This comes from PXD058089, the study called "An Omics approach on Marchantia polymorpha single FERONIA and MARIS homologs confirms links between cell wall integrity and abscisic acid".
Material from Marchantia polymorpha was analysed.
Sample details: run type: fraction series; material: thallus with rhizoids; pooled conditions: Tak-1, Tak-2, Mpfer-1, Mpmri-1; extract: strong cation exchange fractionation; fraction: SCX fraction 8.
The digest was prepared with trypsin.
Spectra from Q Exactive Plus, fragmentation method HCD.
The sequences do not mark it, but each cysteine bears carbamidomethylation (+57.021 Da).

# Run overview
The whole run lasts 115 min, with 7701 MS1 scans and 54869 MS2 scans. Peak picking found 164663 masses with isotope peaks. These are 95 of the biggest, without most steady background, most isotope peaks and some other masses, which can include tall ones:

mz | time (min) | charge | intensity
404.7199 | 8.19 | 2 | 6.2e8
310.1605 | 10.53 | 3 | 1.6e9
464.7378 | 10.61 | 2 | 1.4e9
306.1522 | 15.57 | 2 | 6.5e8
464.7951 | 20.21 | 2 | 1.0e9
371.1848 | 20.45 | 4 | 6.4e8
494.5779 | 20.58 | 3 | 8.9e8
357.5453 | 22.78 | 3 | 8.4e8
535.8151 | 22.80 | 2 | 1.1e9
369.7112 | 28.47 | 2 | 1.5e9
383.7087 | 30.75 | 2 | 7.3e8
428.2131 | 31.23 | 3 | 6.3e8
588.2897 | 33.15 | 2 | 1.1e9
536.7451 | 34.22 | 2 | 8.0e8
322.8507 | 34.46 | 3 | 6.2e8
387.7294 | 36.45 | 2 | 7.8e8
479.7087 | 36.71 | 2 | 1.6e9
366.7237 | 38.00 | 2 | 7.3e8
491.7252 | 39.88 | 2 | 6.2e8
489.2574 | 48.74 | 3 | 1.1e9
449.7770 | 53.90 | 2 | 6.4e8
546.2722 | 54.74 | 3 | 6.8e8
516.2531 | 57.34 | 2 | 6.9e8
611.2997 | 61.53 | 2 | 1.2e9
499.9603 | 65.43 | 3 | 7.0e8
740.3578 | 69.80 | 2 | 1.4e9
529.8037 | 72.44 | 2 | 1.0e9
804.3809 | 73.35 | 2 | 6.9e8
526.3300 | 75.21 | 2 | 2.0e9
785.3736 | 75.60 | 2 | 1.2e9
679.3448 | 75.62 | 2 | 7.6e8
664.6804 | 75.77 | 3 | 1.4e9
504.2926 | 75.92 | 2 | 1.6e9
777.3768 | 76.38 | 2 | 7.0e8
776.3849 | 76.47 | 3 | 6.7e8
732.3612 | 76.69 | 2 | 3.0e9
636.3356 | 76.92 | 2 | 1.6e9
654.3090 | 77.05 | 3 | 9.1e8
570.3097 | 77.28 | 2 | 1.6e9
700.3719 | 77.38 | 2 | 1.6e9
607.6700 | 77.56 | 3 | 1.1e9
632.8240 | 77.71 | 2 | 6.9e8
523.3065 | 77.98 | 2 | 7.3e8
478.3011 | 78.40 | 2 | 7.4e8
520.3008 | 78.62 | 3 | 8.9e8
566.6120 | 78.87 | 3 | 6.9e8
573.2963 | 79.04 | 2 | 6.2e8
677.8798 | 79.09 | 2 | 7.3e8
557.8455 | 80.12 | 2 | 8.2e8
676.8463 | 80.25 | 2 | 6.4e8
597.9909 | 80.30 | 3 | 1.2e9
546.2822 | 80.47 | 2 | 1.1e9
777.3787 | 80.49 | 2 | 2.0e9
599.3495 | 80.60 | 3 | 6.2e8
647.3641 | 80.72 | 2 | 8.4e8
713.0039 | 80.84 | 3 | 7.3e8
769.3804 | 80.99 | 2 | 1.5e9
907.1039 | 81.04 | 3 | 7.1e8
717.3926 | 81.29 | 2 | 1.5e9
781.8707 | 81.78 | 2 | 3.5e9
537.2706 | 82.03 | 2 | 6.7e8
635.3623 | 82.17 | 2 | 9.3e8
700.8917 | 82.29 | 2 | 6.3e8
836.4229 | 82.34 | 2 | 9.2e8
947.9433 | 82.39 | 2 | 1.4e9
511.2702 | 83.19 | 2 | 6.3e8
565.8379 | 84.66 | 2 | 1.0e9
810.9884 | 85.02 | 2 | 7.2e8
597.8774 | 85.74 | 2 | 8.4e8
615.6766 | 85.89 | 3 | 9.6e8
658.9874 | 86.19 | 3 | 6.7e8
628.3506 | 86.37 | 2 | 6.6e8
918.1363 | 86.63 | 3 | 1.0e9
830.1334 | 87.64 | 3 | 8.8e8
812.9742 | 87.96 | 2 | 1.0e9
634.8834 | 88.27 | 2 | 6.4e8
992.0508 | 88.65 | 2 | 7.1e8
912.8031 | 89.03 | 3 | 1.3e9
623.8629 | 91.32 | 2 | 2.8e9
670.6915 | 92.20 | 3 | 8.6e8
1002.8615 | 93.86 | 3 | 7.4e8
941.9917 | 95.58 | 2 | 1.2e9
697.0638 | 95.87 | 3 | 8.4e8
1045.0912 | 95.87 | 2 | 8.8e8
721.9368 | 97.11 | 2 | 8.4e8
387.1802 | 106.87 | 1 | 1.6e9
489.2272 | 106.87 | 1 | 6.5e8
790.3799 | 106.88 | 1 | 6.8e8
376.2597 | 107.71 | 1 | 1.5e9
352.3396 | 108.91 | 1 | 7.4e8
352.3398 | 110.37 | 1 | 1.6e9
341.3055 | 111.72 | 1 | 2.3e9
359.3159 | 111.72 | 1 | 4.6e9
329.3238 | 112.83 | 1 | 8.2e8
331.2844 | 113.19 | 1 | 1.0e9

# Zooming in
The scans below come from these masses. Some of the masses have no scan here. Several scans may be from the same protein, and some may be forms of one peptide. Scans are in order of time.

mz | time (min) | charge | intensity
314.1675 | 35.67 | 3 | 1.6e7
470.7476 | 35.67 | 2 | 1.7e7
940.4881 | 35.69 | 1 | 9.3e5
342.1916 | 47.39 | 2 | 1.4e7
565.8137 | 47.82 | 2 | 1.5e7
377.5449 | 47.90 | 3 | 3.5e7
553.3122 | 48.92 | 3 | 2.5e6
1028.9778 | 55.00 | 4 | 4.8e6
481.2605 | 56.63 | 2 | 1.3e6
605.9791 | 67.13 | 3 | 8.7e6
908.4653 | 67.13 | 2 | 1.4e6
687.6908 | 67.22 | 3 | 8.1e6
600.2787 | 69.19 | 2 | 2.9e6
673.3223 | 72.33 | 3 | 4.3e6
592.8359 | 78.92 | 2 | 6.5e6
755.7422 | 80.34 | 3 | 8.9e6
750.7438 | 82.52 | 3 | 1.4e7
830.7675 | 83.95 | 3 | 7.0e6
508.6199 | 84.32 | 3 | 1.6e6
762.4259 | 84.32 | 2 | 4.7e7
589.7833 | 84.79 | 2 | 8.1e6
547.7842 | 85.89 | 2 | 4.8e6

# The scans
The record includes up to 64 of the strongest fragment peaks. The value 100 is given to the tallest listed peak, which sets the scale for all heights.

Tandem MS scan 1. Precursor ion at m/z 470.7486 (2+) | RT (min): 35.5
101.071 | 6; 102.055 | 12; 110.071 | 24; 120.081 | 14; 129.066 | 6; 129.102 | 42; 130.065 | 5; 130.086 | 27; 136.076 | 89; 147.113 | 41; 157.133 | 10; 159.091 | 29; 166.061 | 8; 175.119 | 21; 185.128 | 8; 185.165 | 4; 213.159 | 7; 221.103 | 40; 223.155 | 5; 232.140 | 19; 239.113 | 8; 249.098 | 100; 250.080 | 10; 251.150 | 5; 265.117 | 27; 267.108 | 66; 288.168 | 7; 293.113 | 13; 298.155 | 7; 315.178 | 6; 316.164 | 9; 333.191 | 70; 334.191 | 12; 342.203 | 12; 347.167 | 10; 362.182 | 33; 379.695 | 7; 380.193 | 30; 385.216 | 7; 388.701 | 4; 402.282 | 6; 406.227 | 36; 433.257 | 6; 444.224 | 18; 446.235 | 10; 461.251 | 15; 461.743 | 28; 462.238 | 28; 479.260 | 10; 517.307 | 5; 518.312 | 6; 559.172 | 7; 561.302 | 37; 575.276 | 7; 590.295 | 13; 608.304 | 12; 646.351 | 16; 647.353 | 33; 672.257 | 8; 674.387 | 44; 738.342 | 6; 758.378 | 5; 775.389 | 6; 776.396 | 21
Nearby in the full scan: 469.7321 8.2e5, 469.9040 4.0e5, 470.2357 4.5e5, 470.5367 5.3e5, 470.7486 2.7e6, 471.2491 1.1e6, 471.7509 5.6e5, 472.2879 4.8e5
Shortlist:
  EHIVEWK (high)
Interpreted peaks: 102.055: a(1); 110.071: imm. H; 129.102: y(1)-H2O; 130.086: y(1)-NH3; 147.113: y(1); 159.091: imm. W; 185.165: int. IV-CO; 213.159: int. IV; 223.155: int. HI-CO; 239.113: a(2); 249.098: b(2)-H2O; 251.150: int. HI; 267.108: b(2); 316.164: y(2)-NH3; 333.191: y(2); 342.203: int. IVE; 362.182: b(3)-H2O; 380.193: b(3); 406.227: y(6)++; 444.224: y(3)-H2O; 461.251: b(4)-H2O; 461.743: parent-H2O++; 462.238: y(3); 479.260: b(4); 561.302: y(4); 590.295: b(5)-H2O; 608.304: b(5); 674.387: y(5)

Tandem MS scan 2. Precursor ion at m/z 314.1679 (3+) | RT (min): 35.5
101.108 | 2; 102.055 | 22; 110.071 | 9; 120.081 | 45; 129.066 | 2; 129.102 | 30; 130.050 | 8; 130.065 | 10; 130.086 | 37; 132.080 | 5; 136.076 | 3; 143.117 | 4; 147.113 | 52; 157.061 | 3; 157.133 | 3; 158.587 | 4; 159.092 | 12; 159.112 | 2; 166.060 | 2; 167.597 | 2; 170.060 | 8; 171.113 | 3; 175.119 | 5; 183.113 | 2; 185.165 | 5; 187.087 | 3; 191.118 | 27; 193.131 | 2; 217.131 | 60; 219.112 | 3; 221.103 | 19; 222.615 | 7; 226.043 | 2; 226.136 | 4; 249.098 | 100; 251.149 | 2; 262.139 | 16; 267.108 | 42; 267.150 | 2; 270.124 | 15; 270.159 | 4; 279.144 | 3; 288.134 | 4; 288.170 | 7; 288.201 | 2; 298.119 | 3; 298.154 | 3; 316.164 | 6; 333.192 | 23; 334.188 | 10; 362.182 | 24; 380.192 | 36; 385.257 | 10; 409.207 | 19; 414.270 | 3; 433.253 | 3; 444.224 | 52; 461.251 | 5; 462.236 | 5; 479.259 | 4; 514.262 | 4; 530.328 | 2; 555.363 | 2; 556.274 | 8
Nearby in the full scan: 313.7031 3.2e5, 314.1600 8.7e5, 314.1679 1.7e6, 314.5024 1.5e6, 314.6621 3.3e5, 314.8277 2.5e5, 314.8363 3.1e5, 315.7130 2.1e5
The same neutral mass as scan 1, at another charge and at about the same time. Shared peaks include that scan's b(2), b(3), b(4), y(1), y(2) and y(3).
Shortlist:
  EHIVEWK (fairly high)
Interpreted peaks: 101.108: imm. K; 102.055: a(1); 110.071: imm. H; 129.102: y(1)-H2O; 130.086: y(1)-NH3; 147.113: y(1); 158.587: y(2)-NH3++; 159.092: imm. W; 222.615: y(3)-H2O++; 249.098: b(2)-H2O; 251.149: int. HI; 267.108: b(2); 316.164: y(2)-NH3; 333.192: y(2); 362.182: b(3)-H2O; 380.192: b(3); 444.224: y(3)-H2O; 461.251: b(4)-H2O; 462.236: y(3); 479.259: b(4)

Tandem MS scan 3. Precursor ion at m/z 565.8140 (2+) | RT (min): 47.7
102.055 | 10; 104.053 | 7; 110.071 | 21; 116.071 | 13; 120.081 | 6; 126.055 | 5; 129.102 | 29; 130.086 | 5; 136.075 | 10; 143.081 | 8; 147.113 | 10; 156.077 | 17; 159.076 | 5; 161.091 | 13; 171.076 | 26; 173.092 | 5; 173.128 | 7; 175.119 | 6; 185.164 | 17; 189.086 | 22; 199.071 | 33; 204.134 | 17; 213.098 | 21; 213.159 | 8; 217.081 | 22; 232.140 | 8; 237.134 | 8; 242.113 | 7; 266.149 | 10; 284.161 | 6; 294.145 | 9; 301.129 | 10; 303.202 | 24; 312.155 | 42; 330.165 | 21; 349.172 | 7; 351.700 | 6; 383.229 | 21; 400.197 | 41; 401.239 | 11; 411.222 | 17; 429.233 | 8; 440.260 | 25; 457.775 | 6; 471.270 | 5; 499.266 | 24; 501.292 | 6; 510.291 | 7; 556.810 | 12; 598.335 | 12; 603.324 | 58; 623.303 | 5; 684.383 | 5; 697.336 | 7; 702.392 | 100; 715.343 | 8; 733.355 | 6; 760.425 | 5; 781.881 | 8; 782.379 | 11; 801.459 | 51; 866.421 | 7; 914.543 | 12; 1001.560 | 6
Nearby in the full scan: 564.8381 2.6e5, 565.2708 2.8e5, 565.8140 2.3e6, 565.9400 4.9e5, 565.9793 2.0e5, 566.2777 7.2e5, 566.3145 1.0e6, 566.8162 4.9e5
Shortlist:
  ESLVVYHVGK (high)
Interpreted peaks: 102.055: a(1); 110.071: imm. H; 129.102: y(1)-H2O; 130.086: y(1)-NH3; 136.075: imm. Y; 147.113: y(1); 185.164: int. LV-CO; 189.086: a(2); 199.071: b(2)-H2O; 204.134: y(2); 213.159: int. LV; 217.081: b(2); 237.134: int. HV; 301.129: int. YH; 303.202: y(3); 312.155: b(3)-H2O; 330.165: b(3); 351.700: y(6)++; 400.197: int. VYH; 401.239: a(4); 411.222: b(4)-H2O; 429.233: b(4); 440.260: y(4); 457.775: y(8)++; 499.266: int. VVYH; 501.292: y(9)++; 510.291: b(5)-H2O; 556.810: parent-H2O++; 603.324: y(5); 702.392: y(6); 801.459: y(7); 914.543: y(8)

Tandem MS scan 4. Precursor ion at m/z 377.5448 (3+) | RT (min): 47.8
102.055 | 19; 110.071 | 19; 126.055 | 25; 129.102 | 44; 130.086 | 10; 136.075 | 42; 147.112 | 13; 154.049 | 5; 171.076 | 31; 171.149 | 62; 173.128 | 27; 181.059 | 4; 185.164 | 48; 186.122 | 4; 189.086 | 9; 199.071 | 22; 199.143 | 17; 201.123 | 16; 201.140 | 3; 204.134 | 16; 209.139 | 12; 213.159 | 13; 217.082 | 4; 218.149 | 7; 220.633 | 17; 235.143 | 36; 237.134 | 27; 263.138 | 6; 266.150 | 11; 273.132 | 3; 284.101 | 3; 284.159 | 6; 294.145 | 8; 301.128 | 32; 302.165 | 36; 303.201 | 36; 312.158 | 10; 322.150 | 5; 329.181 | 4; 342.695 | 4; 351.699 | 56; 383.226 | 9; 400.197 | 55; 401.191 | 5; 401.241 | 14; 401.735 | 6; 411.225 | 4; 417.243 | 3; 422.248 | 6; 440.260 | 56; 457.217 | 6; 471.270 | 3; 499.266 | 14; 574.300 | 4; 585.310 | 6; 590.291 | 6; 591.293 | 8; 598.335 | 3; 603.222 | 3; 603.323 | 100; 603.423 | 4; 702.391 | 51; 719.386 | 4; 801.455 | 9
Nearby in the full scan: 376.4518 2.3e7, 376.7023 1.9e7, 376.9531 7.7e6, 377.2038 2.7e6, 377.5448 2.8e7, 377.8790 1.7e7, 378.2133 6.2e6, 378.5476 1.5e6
The same neutral mass as scan 3, at another charge and at about the same time. Recurring here: that scan's y(1), y(2), y(3), y(4), y(5), y(6), y(6)++ and y(7).
Shortlist:
  ESLVVYHVGK (high)
Interpreted peaks: 102.055: a(1); 110.071: imm. H; 129.102: y(1)-H2O; 130.086: y(1)-NH3; 136.075: imm. Y; 147.112: y(1); 171.149: int. VV-CO; 173.128: int. SL-CO; 185.164: int. LV-CO; 186.122: y(2)-H2O; 189.086: a(2); 199.071: b(2)-H2O; 199.143: int. VV; 201.123: int. SL; 204.134: y(2); 209.139: int. HV-CO; 213.159: int. LV; 217.082: b(2); 220.633: y(4)++; 235.143: int. VY-CO; 237.134: int. HV; 263.138: int. VY; 273.132: int. YH-CO; 301.128: int. YH; 302.165: y(5)++; 303.201: y(3); 312.158: b(3)-H2O; 351.699: y(6)++; 400.197: int. VYH; 411.225: b(4)-H2O; 422.248: y(4)-H2O; 440.260: y(4); 457.217: int. YHVG; 499.266: int. VVYH; 603.323: y(5); 702.391: y(6); 801.455: y(7)

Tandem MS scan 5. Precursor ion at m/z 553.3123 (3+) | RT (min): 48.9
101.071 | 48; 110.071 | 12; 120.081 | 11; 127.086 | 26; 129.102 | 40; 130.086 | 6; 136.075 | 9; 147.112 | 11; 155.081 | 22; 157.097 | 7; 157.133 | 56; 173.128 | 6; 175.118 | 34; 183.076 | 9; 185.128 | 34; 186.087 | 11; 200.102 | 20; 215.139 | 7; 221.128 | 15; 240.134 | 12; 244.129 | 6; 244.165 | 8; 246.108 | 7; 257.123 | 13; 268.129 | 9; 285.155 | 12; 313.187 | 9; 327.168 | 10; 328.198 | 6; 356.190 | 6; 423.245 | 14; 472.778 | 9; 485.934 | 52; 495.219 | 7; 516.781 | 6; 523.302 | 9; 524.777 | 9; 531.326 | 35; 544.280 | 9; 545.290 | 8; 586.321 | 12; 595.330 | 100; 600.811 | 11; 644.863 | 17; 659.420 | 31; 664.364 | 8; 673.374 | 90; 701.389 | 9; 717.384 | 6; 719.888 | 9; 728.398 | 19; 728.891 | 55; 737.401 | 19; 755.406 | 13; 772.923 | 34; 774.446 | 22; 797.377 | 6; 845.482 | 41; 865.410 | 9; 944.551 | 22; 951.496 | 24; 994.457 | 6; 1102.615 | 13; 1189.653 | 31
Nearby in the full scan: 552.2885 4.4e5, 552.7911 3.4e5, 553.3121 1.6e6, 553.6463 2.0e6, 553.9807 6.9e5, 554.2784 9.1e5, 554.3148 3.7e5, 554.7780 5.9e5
Shortlist:
  IAQGVSGTVADKGSVLR (high)
Interpreted peaks: 101.071: imm. Q; 129.102: int. GV-CO; 157.097: int. GV; 157.133: a(2); 175.118: y(1); 185.128: b(2); 186.087: int. QG; 200.102: int. AQ; 244.129: int. DK; 246.108: int. SGT; 257.123: int. AQG; 285.155: int. QGV; 313.187: b(3); 356.190: int. AQGV; 423.245: y(8)++; 472.778: y(9)++; 523.302: y(10)++; 531.326: y(5); 586.321: y(12)-H2O++; 595.330: y(12)++; 644.863: y(13)++; 659.420: y(6); 664.364: y(14)-H2O++; 673.374: y(14)++; 728.398: y(15)-H2O++; 728.891: y(15)-NH3++; 737.401: y(15)++; 772.923: y(16)++; 774.446: y(7); 845.482: y(8); 944.551: y(9); 1102.615: y(11); 1189.653: y(12)

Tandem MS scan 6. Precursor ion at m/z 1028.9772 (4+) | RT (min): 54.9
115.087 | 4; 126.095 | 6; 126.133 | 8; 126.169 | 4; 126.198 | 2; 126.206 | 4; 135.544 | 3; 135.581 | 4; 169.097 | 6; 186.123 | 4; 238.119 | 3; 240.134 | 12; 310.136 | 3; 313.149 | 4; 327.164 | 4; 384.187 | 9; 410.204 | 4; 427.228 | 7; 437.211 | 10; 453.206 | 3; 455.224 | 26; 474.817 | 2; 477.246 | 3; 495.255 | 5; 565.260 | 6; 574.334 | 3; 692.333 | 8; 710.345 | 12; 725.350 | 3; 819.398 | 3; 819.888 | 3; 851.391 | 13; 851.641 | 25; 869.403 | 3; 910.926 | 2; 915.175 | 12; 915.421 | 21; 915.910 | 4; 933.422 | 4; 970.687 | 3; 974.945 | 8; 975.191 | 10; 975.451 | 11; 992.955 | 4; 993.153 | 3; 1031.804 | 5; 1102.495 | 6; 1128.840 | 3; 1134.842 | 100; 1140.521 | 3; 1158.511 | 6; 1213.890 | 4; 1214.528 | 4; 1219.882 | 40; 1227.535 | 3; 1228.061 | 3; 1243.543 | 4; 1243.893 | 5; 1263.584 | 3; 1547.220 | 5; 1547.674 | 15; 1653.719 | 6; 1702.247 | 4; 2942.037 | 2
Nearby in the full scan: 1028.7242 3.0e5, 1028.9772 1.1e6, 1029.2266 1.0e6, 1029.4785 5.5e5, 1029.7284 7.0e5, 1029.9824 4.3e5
Shortlist: unassigned

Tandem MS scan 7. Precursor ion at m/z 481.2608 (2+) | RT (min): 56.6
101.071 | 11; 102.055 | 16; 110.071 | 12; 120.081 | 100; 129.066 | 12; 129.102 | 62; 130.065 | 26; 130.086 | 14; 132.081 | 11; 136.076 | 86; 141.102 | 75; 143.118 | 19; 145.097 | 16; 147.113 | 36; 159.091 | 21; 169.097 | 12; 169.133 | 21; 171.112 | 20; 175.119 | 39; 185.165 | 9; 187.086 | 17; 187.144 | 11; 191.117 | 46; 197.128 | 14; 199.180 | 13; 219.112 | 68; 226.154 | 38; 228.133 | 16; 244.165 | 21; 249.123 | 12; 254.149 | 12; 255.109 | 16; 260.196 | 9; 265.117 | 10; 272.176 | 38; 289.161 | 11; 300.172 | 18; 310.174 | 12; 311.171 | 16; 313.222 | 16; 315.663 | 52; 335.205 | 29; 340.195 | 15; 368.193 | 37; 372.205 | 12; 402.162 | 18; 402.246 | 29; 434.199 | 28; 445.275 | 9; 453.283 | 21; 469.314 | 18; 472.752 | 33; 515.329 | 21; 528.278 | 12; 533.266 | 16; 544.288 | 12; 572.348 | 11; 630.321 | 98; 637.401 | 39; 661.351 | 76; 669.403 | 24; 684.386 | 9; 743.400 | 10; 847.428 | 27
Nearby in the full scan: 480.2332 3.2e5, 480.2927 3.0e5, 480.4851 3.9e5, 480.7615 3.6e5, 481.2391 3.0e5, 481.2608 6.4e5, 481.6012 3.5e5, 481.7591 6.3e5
Shortlist:
  AFLPVGSDR (medium)
Interpreted peaks: 120.081: imm. F; 175.119: y(1); 191.117: a(2); 219.112: b(2); 254.149: int. PVG; 315.663: y(6)++; 372.205: y(7)++; 434.199: y(4); 533.266: y(5); 630.321: y(6); 743.400: y(7)

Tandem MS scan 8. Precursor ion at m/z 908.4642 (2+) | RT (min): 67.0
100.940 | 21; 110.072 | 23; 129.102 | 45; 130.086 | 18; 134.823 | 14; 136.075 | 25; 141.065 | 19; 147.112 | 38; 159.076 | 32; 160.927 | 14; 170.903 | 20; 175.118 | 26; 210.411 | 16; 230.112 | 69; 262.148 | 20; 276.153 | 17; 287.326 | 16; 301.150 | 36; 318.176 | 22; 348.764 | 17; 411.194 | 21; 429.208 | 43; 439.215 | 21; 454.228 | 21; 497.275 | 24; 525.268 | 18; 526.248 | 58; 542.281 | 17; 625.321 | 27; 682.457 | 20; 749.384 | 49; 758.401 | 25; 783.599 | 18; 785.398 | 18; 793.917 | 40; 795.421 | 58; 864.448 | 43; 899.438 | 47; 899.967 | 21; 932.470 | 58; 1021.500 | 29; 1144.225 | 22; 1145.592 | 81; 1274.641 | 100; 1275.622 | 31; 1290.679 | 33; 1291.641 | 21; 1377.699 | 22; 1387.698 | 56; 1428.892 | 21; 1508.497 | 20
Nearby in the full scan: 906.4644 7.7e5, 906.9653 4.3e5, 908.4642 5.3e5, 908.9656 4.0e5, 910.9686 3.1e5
Shortlist:
  TGAAQIEGGVHGLVSYEK (high)
Interpreted peaks: 110.072: imm. H; 129.102: y(1)-H2O; 130.086: y(1)-NH3; 136.075: imm. Y; 141.065: b(2)-H2O; 147.112: y(1); 159.076: b(2); 230.112: b(3); 276.153: y(2); 301.150: b(4); 411.194: b(5)-H2O; 429.208: b(5); 439.215: y(3); 525.268: b(6)-NH3; 526.248: y(4); 625.321: y(5); 749.384: y(14)-H2O++; 758.401: y(14)++; 785.398: y(15)-NH3++; 793.917: y(15)++; 795.421: y(7); 932.470: y(8); 1021.500: b(11); 1145.592: y(11); 1274.641: y(12); 1290.679: b(14); 1377.699: b(15); 1387.698: y(13)

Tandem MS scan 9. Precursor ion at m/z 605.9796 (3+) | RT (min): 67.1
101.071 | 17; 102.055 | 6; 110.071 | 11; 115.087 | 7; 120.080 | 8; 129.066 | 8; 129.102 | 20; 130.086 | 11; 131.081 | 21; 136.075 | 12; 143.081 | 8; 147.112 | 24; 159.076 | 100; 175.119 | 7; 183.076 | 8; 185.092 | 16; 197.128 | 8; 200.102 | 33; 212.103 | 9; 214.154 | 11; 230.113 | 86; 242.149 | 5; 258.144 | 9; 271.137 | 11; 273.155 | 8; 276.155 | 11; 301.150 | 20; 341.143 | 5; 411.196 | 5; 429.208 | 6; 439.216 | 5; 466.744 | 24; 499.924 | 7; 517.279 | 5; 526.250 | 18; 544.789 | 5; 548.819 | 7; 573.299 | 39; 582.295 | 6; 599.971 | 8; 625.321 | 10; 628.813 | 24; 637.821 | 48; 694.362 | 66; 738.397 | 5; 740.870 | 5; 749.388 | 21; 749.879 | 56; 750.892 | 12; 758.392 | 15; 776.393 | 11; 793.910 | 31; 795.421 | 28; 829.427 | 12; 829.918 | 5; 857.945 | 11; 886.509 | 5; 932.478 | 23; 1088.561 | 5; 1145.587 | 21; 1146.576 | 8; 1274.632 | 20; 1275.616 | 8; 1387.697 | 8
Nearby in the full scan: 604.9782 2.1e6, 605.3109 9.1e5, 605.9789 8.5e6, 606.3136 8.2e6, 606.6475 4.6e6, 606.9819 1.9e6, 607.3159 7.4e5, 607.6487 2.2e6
Same neutral mass as scan 8, in a different charge state and at about the same time. Shared peaks include scan 8's y(4), y(5), y(7), y(8), y(11), y(12), y(14)++ and y(15)++.
Shortlist:
  TGAAQIEGGVHGLVSYEK (high)
Interpreted peaks: 101.071: imm. Q; 102.055: imm. E; 110.071: imm. H; 115.087: int. AA-CO; 129.066: int. GA; 129.102: y(1)-H2O; 130.086: y(1)-NH3; 131.081: a(2); 136.075: imm. Y; 143.081: int. AA; 147.112: y(1); 159.076: b(2); 200.102: int. AQ; 212.103: b(3)-H2O; 214.154: int. QI-CO; 230.113: b(3); 242.149: int. QI; 258.144: y(2)-H2O; 271.137: int. AAQ; 273.155: a(4); 276.155: y(2); 301.150: b(4); 411.196: b(5)-H2O; 429.208: b(5); 439.216: y(3); 466.744: y(8)++; 526.250: y(4); 544.789: y(10)++; 573.299: y(11)++; 599.971: parent-H2O+++; 625.321: y(5); 628.813: y(12)-H2O++; 637.821: y(12)++; 694.362: y(13)++; 738.397: y(6); 749.388: y(14)-H2O++; 749.879: y(14)-NH3++; 758.392: y(14)++; 793.910: y(15)++; 795.421: y(7); 829.427: y(16)++; 857.945: y(17)++; 932.478: y(8); 1088.561: y(10); 1145.587: y(11); 1274.632: y(12)

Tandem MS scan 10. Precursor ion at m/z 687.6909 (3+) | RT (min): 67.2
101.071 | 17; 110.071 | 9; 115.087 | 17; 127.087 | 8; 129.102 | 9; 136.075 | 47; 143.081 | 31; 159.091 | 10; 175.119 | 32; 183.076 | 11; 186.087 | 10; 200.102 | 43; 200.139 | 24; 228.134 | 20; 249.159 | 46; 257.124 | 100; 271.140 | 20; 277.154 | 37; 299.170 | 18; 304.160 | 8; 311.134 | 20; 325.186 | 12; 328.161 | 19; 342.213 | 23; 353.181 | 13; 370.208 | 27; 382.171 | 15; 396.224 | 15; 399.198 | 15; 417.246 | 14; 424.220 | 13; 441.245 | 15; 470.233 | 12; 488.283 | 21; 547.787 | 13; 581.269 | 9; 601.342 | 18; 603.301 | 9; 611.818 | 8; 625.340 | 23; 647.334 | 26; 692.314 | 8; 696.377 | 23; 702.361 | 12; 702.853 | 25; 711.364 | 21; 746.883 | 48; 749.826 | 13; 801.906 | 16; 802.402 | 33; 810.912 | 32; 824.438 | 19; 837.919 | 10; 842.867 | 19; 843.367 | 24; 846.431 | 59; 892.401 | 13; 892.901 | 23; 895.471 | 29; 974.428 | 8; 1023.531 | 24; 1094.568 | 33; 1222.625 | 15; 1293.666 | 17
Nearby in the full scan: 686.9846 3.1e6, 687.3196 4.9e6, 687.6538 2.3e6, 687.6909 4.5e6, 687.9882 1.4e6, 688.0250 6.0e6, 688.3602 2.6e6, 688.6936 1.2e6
Shortlist:
  AANLAQAQAQAQAQAHALER (high)
Interpreted peaks: 101.071: imm. Q; 110.071: imm. H; 115.087: a(2); 143.081: b(2); 175.119: y(1); 186.087: int. AN; 200.102: int. AQ; 200.139: int. NL-CO; 228.134: int. NL; 257.124: b(3); 271.140: int. AQA; 299.170: int. ANL; 304.160: y(2); 328.161: int. QAQ; 342.213: a(4); 353.181: b(4)-NH3; 370.208: b(4); 399.198: int. AQAQ; 417.246: y(3); 424.220: b(5)-NH3; 441.245: b(5); 488.283: y(4); 547.787: y(10)++; 603.301: y(11)-NH3++; 611.818: y(11)++; 625.340: y(5); 647.334: y(12)++; 696.377: y(6); 702.361: y(13)-H2O++; 702.853: y(13)-NH3++; 711.364: y(13)++; 746.883: y(14)++; 801.906: y(15)-H2O++; 802.402: y(15)-NH3++; 810.912: y(15)++; 824.438: y(7); 837.919: y(16)-NH3++; 846.431: y(16)++; 895.471: y(8); 1023.531: y(9); 1094.568: y(10); 1222.625: y(11); 1293.666: y(12)

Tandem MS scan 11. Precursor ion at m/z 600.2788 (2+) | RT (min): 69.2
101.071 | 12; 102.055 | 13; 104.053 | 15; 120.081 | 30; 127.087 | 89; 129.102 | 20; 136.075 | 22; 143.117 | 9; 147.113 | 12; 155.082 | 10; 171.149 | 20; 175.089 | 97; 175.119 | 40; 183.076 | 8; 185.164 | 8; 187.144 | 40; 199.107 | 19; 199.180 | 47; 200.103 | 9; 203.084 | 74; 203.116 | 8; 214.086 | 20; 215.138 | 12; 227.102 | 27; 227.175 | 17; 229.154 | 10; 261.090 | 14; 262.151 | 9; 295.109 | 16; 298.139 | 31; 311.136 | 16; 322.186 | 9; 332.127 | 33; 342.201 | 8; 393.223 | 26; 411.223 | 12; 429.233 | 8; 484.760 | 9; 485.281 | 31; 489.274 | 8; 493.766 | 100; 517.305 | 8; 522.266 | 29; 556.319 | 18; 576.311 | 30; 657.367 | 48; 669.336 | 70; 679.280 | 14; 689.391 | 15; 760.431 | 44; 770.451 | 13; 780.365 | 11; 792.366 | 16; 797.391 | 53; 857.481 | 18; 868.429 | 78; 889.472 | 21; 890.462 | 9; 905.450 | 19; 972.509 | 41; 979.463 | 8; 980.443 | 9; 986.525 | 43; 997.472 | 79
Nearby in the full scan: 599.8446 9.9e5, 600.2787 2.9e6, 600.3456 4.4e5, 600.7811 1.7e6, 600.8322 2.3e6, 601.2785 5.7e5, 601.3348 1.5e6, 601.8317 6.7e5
Shortlist:
  AMEAQFEAFR (high)
Interpreted peaks: 101.071: imm. Q; 102.055: imm. E; 104.053: imm. M; 120.081: imm. F; 175.089: a(2); 175.119: y(1); 203.084: b(2); 322.186: y(2); 332.127: b(3); 393.223: y(3); 522.266: y(4); 669.336: y(5); 780.365: y(6)-NH3; 797.391: y(6); 868.429: y(7); 979.463: y(8)-H2O; 980.443: y(8)-NH3; 997.472: y(8)
Looks chimeric with: LLDSLTAPGGVR/2 at m/z 599.84, with 227.175: b(2); 342.201: b(3); 429.233: b(4); 485.281: y(5); 556.319: y(6); 657.367: y(7); 770.451: y(8); 857.481: y(9); 972.509: y(10)

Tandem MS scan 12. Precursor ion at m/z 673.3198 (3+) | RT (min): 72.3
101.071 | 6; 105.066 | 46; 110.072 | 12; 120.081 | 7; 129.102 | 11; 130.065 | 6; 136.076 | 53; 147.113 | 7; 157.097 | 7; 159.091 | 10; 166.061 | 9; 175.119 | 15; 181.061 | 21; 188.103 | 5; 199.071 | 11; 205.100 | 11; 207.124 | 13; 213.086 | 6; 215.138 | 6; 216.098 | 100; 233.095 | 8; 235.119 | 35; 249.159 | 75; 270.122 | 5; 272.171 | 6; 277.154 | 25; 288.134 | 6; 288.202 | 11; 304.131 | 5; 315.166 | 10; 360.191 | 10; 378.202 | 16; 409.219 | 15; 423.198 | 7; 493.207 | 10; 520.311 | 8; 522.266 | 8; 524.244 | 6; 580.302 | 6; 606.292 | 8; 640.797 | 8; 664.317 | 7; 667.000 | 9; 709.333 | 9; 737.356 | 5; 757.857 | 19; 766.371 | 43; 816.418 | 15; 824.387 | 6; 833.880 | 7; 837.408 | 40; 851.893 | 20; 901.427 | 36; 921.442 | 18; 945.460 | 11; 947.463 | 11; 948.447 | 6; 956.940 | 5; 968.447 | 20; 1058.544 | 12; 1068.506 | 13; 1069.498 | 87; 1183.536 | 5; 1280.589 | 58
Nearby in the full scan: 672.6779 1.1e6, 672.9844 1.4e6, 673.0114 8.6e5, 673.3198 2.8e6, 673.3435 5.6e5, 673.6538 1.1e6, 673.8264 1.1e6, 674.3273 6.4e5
Shortlist:
  SQVSTPHPDFPSNVDFSR isolated at M+1 (high)
Interpreted peaks: 101.071: imm. Q; 110.072: imm. H; 120.081: imm. F; 175.119: y(1); 188.103: a(2); 199.071: b(2)-NH3; 216.098: b(2); 315.166: b(3); 409.219: y(3); 423.198: int. STPH; 524.244: y(4); 606.292: y(5)-NH3; 640.797: b(12)++; 709.333: y(12)++; 737.356: b(7); 757.857: y(13)++; 824.387: y(7); 851.893: y(15)++; 901.427: y(16)++; 921.442: y(8); 956.940: y(17)-NH3++; 1068.506: y(9); 1183.536: y(10); 1280.589: b(12)

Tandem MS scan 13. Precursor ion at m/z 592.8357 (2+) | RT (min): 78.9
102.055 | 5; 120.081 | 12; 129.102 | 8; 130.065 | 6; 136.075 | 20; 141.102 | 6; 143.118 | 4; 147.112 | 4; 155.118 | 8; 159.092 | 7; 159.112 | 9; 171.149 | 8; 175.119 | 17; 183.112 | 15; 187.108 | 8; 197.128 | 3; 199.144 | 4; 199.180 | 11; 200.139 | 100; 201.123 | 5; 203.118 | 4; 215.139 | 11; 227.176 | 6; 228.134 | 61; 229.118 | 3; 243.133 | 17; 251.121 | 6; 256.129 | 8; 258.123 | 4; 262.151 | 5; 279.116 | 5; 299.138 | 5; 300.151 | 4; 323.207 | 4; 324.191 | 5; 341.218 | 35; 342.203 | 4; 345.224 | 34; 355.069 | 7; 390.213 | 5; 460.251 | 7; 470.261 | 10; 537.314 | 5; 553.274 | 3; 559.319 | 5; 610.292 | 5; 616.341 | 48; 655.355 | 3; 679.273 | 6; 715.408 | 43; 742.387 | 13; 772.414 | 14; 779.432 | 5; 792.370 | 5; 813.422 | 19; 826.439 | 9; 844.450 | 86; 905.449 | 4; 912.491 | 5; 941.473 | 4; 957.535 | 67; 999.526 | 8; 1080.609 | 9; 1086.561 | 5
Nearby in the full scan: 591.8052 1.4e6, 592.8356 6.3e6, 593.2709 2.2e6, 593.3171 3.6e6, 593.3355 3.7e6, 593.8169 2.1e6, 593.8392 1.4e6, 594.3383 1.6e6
Shortlist:
  NLIEVGVDGLR (high)
Interpreted peaks: 102.055: imm. E; 175.119: y(1); 199.180: int. LI-CO; 200.139: a(2); 201.123: int. EV-CO; 215.139: int. IE-CO; 227.176: int. LI; 228.134: b(2); 229.118: int. EV; 243.133: int. IE; 323.207: b(3)-H2O; 324.191: b(3)-NH3; 341.218: b(3); 342.203: int. IEV; 345.224: y(3); 460.251: y(4); 470.261: b(4); 559.319: y(5); 616.341: y(6); 715.408: y(7); 826.439: y(8)-H2O; 844.450: y(8); 957.535: y(9)

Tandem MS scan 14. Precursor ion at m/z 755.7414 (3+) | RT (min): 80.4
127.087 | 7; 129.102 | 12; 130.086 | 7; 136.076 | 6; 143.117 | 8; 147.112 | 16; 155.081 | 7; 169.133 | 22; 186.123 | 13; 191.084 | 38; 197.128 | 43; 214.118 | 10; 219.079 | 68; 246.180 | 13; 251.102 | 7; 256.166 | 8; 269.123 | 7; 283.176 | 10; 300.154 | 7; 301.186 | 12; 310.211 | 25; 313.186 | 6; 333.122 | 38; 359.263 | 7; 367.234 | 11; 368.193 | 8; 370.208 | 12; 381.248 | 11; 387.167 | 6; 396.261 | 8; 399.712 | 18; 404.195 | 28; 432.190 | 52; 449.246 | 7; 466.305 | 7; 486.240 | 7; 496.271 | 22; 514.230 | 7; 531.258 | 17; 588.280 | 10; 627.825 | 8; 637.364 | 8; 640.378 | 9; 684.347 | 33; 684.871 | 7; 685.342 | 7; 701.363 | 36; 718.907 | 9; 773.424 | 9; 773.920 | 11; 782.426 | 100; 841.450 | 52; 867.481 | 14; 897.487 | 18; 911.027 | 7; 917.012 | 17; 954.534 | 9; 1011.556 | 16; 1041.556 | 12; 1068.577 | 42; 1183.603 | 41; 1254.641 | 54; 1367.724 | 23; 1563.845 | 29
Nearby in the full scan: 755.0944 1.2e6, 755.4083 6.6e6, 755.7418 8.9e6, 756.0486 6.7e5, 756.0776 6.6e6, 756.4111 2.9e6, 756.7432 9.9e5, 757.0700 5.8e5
Shortlist:
  M(ox)ANVVGIPVIADGGISNSGHIVK isolated at M+1 (high)
Interpreted peaks: 129.102: y(1)-H2O; 130.086: y(1)-NH3; 147.112: y(1); 155.081: b(2)-CH4SO; 169.133: int. PV-CO; 186.123: int. NV-CO; 191.084: a(2); 197.128: int. PV; 214.118: int. NV; 219.079: b(2); 246.180: y(2); 256.166: int. VVG; 269.123: b(3)-CH4SO; 300.154: int. IAD; 310.211: int. IPV; 313.186: int. NVV; 333.122: b(3); 359.263: y(3); 367.234: int. VGIP; 368.193: b(4)-CH4SO; 370.208: int. NVVG; 381.248: int. PVIA; 404.195: a(4); 432.190: b(4); 496.271: int. PVIAD; 514.230: b(5)-NH3; 531.258: b(5); 588.280: b(6); 627.825: y(13)++; 637.364: b(7)-CH4SO; 640.378: y(6); 701.363: b(7); 773.424: y(16)-H2O++; 773.920: y(16)-NH3++; 782.426: y(16)++; 841.450: y(8); 867.481: y(18)++; 897.487: b(9); 917.012: y(19)++; 954.534: y(9); 1011.556: y(10); 1068.577: y(11); 1183.603: y(12); 1254.641: y(13); 1367.724: y(14); 1563.845: y(16)

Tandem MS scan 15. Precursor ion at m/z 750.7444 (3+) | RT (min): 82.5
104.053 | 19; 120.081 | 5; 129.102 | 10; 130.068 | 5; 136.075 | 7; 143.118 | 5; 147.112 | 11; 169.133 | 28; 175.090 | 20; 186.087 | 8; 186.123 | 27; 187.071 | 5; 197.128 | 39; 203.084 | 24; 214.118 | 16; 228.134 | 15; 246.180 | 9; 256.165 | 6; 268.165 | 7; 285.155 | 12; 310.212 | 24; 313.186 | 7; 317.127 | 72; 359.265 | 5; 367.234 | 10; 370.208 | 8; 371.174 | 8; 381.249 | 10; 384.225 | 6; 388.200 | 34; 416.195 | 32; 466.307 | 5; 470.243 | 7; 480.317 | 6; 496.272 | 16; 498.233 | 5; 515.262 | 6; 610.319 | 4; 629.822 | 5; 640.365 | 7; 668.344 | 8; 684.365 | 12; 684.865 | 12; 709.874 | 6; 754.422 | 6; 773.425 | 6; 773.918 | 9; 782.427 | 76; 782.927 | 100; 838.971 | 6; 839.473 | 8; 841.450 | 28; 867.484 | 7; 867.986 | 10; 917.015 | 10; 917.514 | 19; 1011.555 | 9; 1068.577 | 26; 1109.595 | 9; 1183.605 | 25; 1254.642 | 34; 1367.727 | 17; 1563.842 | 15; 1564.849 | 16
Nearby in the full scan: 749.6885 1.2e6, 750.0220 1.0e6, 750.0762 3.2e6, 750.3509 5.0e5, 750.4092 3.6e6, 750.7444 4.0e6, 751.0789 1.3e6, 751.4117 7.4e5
Shortlist:
  MANVVGIPVIADGGISNSGHIVK isolated at M+2 (high)
Interpreted peaks: 104.053: imm. M; 129.102: y(1)-H2O; 147.112: y(1); 169.133: int. PV-CO; 175.090: a(2); 186.087: int. AN; 186.123: int. NV-CO; 187.071: int. AD; 197.128: int. PV; 203.084: b(2); 214.118: int. NV; 228.134: int. GGI; 246.180: y(2); 256.165: int. VVG; 268.165: int. GIP; 285.155: int. ANV; 310.212: int. IPV; 313.186: int. NVV; 317.127: b(3); 359.265: y(3); 367.234: int. VGIP; 370.208: int. NVVG; 381.249: int. PVIA; 384.225: int. ANVV; 388.200: a(4); 416.195: b(4); 496.272: int. PVIAD; 498.233: b(5)-NH3; 515.262: b(5); 668.344: b(7)-NH3; 684.365: y(14)++; 684.865: y(14)++ 13C; 754.422: y(7); 773.425: y(16)-H2O++; 773.918: y(16)-NH3++; 782.427: b(8); 838.971: y(17)++; 839.473: y(17)++ 13C; 841.450: y(8); 867.484: y(18)++; 867.986: y(18)++ 13C; 917.015: y(19)++; 917.514: y(19)++ 13C; 1011.555: y(10); 1068.577: y(11); 1183.605: y(12); 1254.642: y(13); 1367.727: y(14); 1563.842: y(16); 1564.849: y(16) 13C

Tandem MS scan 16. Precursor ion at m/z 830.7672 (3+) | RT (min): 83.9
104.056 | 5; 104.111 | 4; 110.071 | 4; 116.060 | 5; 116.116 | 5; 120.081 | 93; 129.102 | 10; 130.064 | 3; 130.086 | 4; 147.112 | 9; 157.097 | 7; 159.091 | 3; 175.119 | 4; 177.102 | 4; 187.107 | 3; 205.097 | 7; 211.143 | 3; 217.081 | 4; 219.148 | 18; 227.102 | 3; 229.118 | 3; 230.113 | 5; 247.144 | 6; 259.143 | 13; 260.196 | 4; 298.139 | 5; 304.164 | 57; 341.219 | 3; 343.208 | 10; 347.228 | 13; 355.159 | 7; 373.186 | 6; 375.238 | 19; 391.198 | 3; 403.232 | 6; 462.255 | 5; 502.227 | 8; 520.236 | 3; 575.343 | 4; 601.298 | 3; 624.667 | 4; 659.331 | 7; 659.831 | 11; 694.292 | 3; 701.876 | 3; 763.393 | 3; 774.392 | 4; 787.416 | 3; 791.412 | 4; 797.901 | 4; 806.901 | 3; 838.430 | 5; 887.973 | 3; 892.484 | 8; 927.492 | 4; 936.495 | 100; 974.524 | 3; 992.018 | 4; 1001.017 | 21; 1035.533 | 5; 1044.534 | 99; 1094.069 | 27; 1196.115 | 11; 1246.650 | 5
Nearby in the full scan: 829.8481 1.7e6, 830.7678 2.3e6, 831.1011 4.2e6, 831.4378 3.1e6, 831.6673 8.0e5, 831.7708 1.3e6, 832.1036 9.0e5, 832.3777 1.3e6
Shortlist:
  VGFVSEPVCLRPSATVSEIDSLK (high)
Interpreted peaks: 120.081: imm. F; 129.102: a(2); 130.086: y(1)-NH3; 147.112: y(1); 157.097: b(2); 177.102: int. GF-CO; 187.107: int. VS; 205.097: int. GF; 217.081: int. SE; 219.148: int. FV-CO; 227.102: int. EP; 229.118: int. ID; 247.144: int. FV; 260.196: y(2); 304.164: b(3); 347.228: y(3); 375.238: a(4); 391.198: int. GFVS; 403.232: b(4); 462.255: y(4); 575.343: y(5); 601.298: b(6)-H2O; 701.876: y(13)++; 774.392: y(7)-NH3; 791.412: y(7); 838.430: y(15)++; 887.973: y(16)++; 927.492: y(17)-H2O++; 936.495: y(17)++; 992.018: y(18)-H2O++; 1001.017: y(18)++; 1035.533: y(19)-H2O++; 1044.534: y(19)++; 1094.069: y(20)++; 1196.115: y(22)++; 1246.650: y(12)

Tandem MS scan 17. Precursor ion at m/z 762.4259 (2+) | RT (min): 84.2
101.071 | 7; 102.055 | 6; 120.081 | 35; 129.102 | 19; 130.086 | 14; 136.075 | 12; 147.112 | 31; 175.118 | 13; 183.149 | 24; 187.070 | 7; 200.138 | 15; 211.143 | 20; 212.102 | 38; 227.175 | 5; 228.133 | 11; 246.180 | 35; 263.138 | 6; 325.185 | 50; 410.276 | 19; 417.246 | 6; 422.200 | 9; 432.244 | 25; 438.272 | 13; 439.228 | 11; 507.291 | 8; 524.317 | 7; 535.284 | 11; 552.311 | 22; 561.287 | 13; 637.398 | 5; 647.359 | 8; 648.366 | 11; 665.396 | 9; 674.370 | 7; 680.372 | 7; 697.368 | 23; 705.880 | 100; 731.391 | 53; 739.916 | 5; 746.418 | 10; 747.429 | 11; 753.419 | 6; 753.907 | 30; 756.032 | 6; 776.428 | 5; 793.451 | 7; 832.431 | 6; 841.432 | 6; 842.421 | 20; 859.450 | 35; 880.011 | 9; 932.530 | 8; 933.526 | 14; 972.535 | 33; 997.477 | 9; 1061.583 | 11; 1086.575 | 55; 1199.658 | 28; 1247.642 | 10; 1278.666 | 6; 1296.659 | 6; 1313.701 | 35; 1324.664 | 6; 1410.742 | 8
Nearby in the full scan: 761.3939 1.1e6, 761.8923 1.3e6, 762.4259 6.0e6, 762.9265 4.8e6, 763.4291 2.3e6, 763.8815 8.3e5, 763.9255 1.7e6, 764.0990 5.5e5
Shortlist:
  LPNLNLQGLEGEVK (high)
Interpreted peaks: 101.071: imm. Q; 102.055: imm. E; 129.102: y(1)-H2O; 130.086: y(1)-NH3; 147.112: y(1); 183.149: a(2); 187.070: int. EG; 200.138: int. NL-CO; 211.143: b(2); 212.102: int. PN; 228.133: int. NL; 246.180: y(2); 325.185: b(3); 410.276: a(4); 432.244: y(4); 438.272: b(4); 439.228: int. PNLN; 524.317: a(5); 535.284: b(5)-NH3; 552.311: b(5); 561.287: y(5); 637.398: a(6); 648.366: b(6)-NH3; 665.396: b(6); 674.370: y(6); 680.372: int. PNLNLQ; 697.368: y(13)-NH3++; 705.880: y(13)++; 731.391: y(7); 753.419: parent-H2O++; 753.907: parent-NH3++; 776.428: b(7)-NH3; 793.451: b(7); 841.432: y(8)-H2O; 842.421: y(8)-NH3; 859.450: y(8); 972.535: y(9); 1086.575: y(10); 1199.658: y(11); 1278.666: b(12); 1313.701: y(12); 1410.742: y(13)

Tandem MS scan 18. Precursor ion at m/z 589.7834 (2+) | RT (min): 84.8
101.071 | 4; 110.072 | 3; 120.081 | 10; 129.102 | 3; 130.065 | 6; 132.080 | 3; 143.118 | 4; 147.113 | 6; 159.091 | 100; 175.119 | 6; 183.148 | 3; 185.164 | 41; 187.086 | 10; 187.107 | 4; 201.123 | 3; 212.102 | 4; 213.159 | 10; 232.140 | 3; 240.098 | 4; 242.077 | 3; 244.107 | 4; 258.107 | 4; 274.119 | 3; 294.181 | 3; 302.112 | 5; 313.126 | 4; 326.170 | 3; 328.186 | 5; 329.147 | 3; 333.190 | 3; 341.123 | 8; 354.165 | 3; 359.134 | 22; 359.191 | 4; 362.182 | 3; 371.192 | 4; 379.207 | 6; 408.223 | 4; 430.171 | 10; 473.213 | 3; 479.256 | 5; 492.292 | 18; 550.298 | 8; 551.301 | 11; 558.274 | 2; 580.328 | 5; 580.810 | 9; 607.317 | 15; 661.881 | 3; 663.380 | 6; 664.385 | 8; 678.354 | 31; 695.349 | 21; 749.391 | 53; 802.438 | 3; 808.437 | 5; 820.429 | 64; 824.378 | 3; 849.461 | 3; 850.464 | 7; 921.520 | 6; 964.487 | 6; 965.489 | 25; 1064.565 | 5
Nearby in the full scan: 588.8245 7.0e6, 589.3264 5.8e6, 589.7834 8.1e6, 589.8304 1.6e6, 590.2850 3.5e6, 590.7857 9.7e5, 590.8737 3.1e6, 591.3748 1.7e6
Shortlist:
  DGWAAADIFGR (high)
Interpreted peaks: 120.081: imm. F; 159.091: imm. W; 175.119: y(1); 232.140: y(2); 244.107: int. GW; 258.107: int. AAD; 329.147: int. AAAD; 341.123: b(3)-H2O; 359.134: b(3); 362.182: y(3)-NH3; 371.192: int. AADI; 379.207: y(3); 430.171: b(4); 492.292: y(4); 607.317: y(5); 678.354: y(6); 749.391: y(7); 820.429: y(8)
Looks chimeric with: IVDWLAANFK/2 at m/z 588.82, with 147.113: y(1); 213.159: b(2); 294.181: y(2); 328.186: b(3); 408.223: y(3); 479.256: y(4); 550.298: y(5); 663.380: y(6); 849.461: y(7); 964.487: y(8)

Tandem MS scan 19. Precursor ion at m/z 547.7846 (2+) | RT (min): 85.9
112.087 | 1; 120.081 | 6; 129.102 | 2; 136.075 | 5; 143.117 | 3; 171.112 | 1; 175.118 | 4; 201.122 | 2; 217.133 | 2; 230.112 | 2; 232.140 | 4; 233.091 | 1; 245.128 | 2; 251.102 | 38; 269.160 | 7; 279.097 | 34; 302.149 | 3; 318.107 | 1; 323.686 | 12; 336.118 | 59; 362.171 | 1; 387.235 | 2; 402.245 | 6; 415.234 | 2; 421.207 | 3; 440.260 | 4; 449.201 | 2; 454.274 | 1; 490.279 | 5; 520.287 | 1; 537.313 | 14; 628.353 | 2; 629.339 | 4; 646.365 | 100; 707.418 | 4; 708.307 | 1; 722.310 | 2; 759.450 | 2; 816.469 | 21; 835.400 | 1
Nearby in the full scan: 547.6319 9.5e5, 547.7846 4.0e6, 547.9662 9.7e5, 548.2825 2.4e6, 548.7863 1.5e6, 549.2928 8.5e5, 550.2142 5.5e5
Shortlist:
  DYGLPFGIGR (high)
Interpreted peaks: 112.087: imm. R-NH3; 120.081: imm. F; 136.075: imm. Y; 143.117: int. GL-CO; 171.112: int. GL; 175.118: y(1); 217.133: int. PF-CO; 232.140: y(2); 245.128: int. PF; 251.102: a(2); 279.097: b(2); 302.149: int. PFG; 318.107: b(3)-H2O; 323.686: y(6)++; 336.118: b(3); 402.245: y(4); 415.234: int. GLPF; 421.207: a(4); 449.201: b(4); 629.339: y(6)-NH3; 646.365: y(6); 759.450: y(7); 816.469: y(8)
Looks chimeric with: M(ox)LGQFELVGIPPAPR/3 at m/z 547.63, with 440.260: y(4); 537.313: y(5); 707.418: y(7); 722.310: b(6); 835.400: b(7)

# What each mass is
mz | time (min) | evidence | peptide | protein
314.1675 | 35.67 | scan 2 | EHIVEWK | Ferredoxin thioredoxin reductase alpha chain domain-containing protein (A0A176VQQ7)
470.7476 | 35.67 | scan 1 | EHIVEWK | Ferredoxin thioredoxin reductase alpha chain domain-containing protein (A0A176VQQ7)
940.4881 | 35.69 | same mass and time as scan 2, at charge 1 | EHIVEWK | Ferredoxin thioredoxin reductase alpha chain domain-containing protein (A0A176VQQ7)
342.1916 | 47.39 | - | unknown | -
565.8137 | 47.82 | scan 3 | ESLVVYHVGK | Ferredoxin thioredoxin reductase alpha chain domain-containing protein (A0A176VQQ7)
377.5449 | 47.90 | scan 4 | ESLVVYHVGK | Ferredoxin thioredoxin reductase alpha chain domain-containing protein (A0A176VQQ7)
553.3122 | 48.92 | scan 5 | IAQGVSGTVADKGSVLR | Inosine-5'-monophosphate dehydrogenase (A0A176WAX8)
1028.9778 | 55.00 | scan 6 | unknown | -
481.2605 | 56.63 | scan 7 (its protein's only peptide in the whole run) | AFLPVGSDR (uncertain) | Alpha/beta hydrolase fold-3 domain-containing protein (A0A176WRE1), if the peptide is right (rests on one peptide)
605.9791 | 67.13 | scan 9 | TGAAQIEGGVHGLVSYEK | Inosine-5'-monophosphate dehydrogenase (A0A176WAX8)
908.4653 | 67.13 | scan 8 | TGAAQIEGGVHGLVSYEK | Inosine-5'-monophosphate dehydrogenase (A0A176WAX8)
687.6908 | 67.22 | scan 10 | AANLAQAQAQAQAQAHALER | Uncharacterized protein (A0AAF6BM42)
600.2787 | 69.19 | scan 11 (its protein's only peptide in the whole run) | AMEAQFEAFR | Translin (A0A176VQJ3) (rests on one peptide)
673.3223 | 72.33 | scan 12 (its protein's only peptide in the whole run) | SQVSTPHPDFPSNVDFSR isolated at M+1 | Alpha/beta hydrolase fold-3 domain-containing protein (A0A176WRE1) (rests on one peptide)
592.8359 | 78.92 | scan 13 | NLIEVGVDGLR | Inosine-5'-monophosphate dehydrogenase (A0A176WAX8)
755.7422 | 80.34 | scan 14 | M(ox)ANVVGIPVIADGGISNSGHIVK isolated at M+1 | Inosine-5'-monophosphate dehydrogenase (A0A176WAX8)
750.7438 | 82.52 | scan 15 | MANVVGIPVIADGGISNSGHIVK isolated at M+2 | Inosine-5'-monophosphate dehydrogenase (A0A176WAX8)
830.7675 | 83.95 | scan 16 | VGFVSEPVCLRPSATVSEIDSLK | Inosine-5'-monophosphate dehydrogenase (A0A176WAX8)
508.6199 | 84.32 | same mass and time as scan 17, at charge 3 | LPNLNLQGLEGEVK | Ferredoxin thioredoxin reductase alpha chain domain-containing protein (A0A176VQQ7)
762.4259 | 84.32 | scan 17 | LPNLNLQGLEGEVK | Ferredoxin thioredoxin reductase alpha chain domain-containing protein (A0A176VQQ7)
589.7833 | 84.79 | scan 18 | DGWAAADIFGR | Inosine-5'-monophosphate dehydrogenase (A0A176WAX8)
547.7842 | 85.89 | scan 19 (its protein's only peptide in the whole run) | DYGLPFGIGR | Nucleobase-ascorbate transporter 12 (A0A176W8P5) (rests on one peptide)

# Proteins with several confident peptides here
- Scans 1, 2, 3, 4 and 17: 3 peptides of Ferredoxin thioredoxin reductase alpha chain domain-containing protein (AXG93_620s1110, A0A176VQQ7). These scans cover residues 104-134 of its 172 residues.
- Scans 5, 8, 9, 13, 14, 15, 16 and 18: 6 peptides of Inosine-5'-monophosphate dehydrogenase (AXG93_4201s1090, A0A176WAX8). These scans cover residues 12-22, 108-130, 307-317, 348-370, 432-448 and 487-504 of its 507 residues.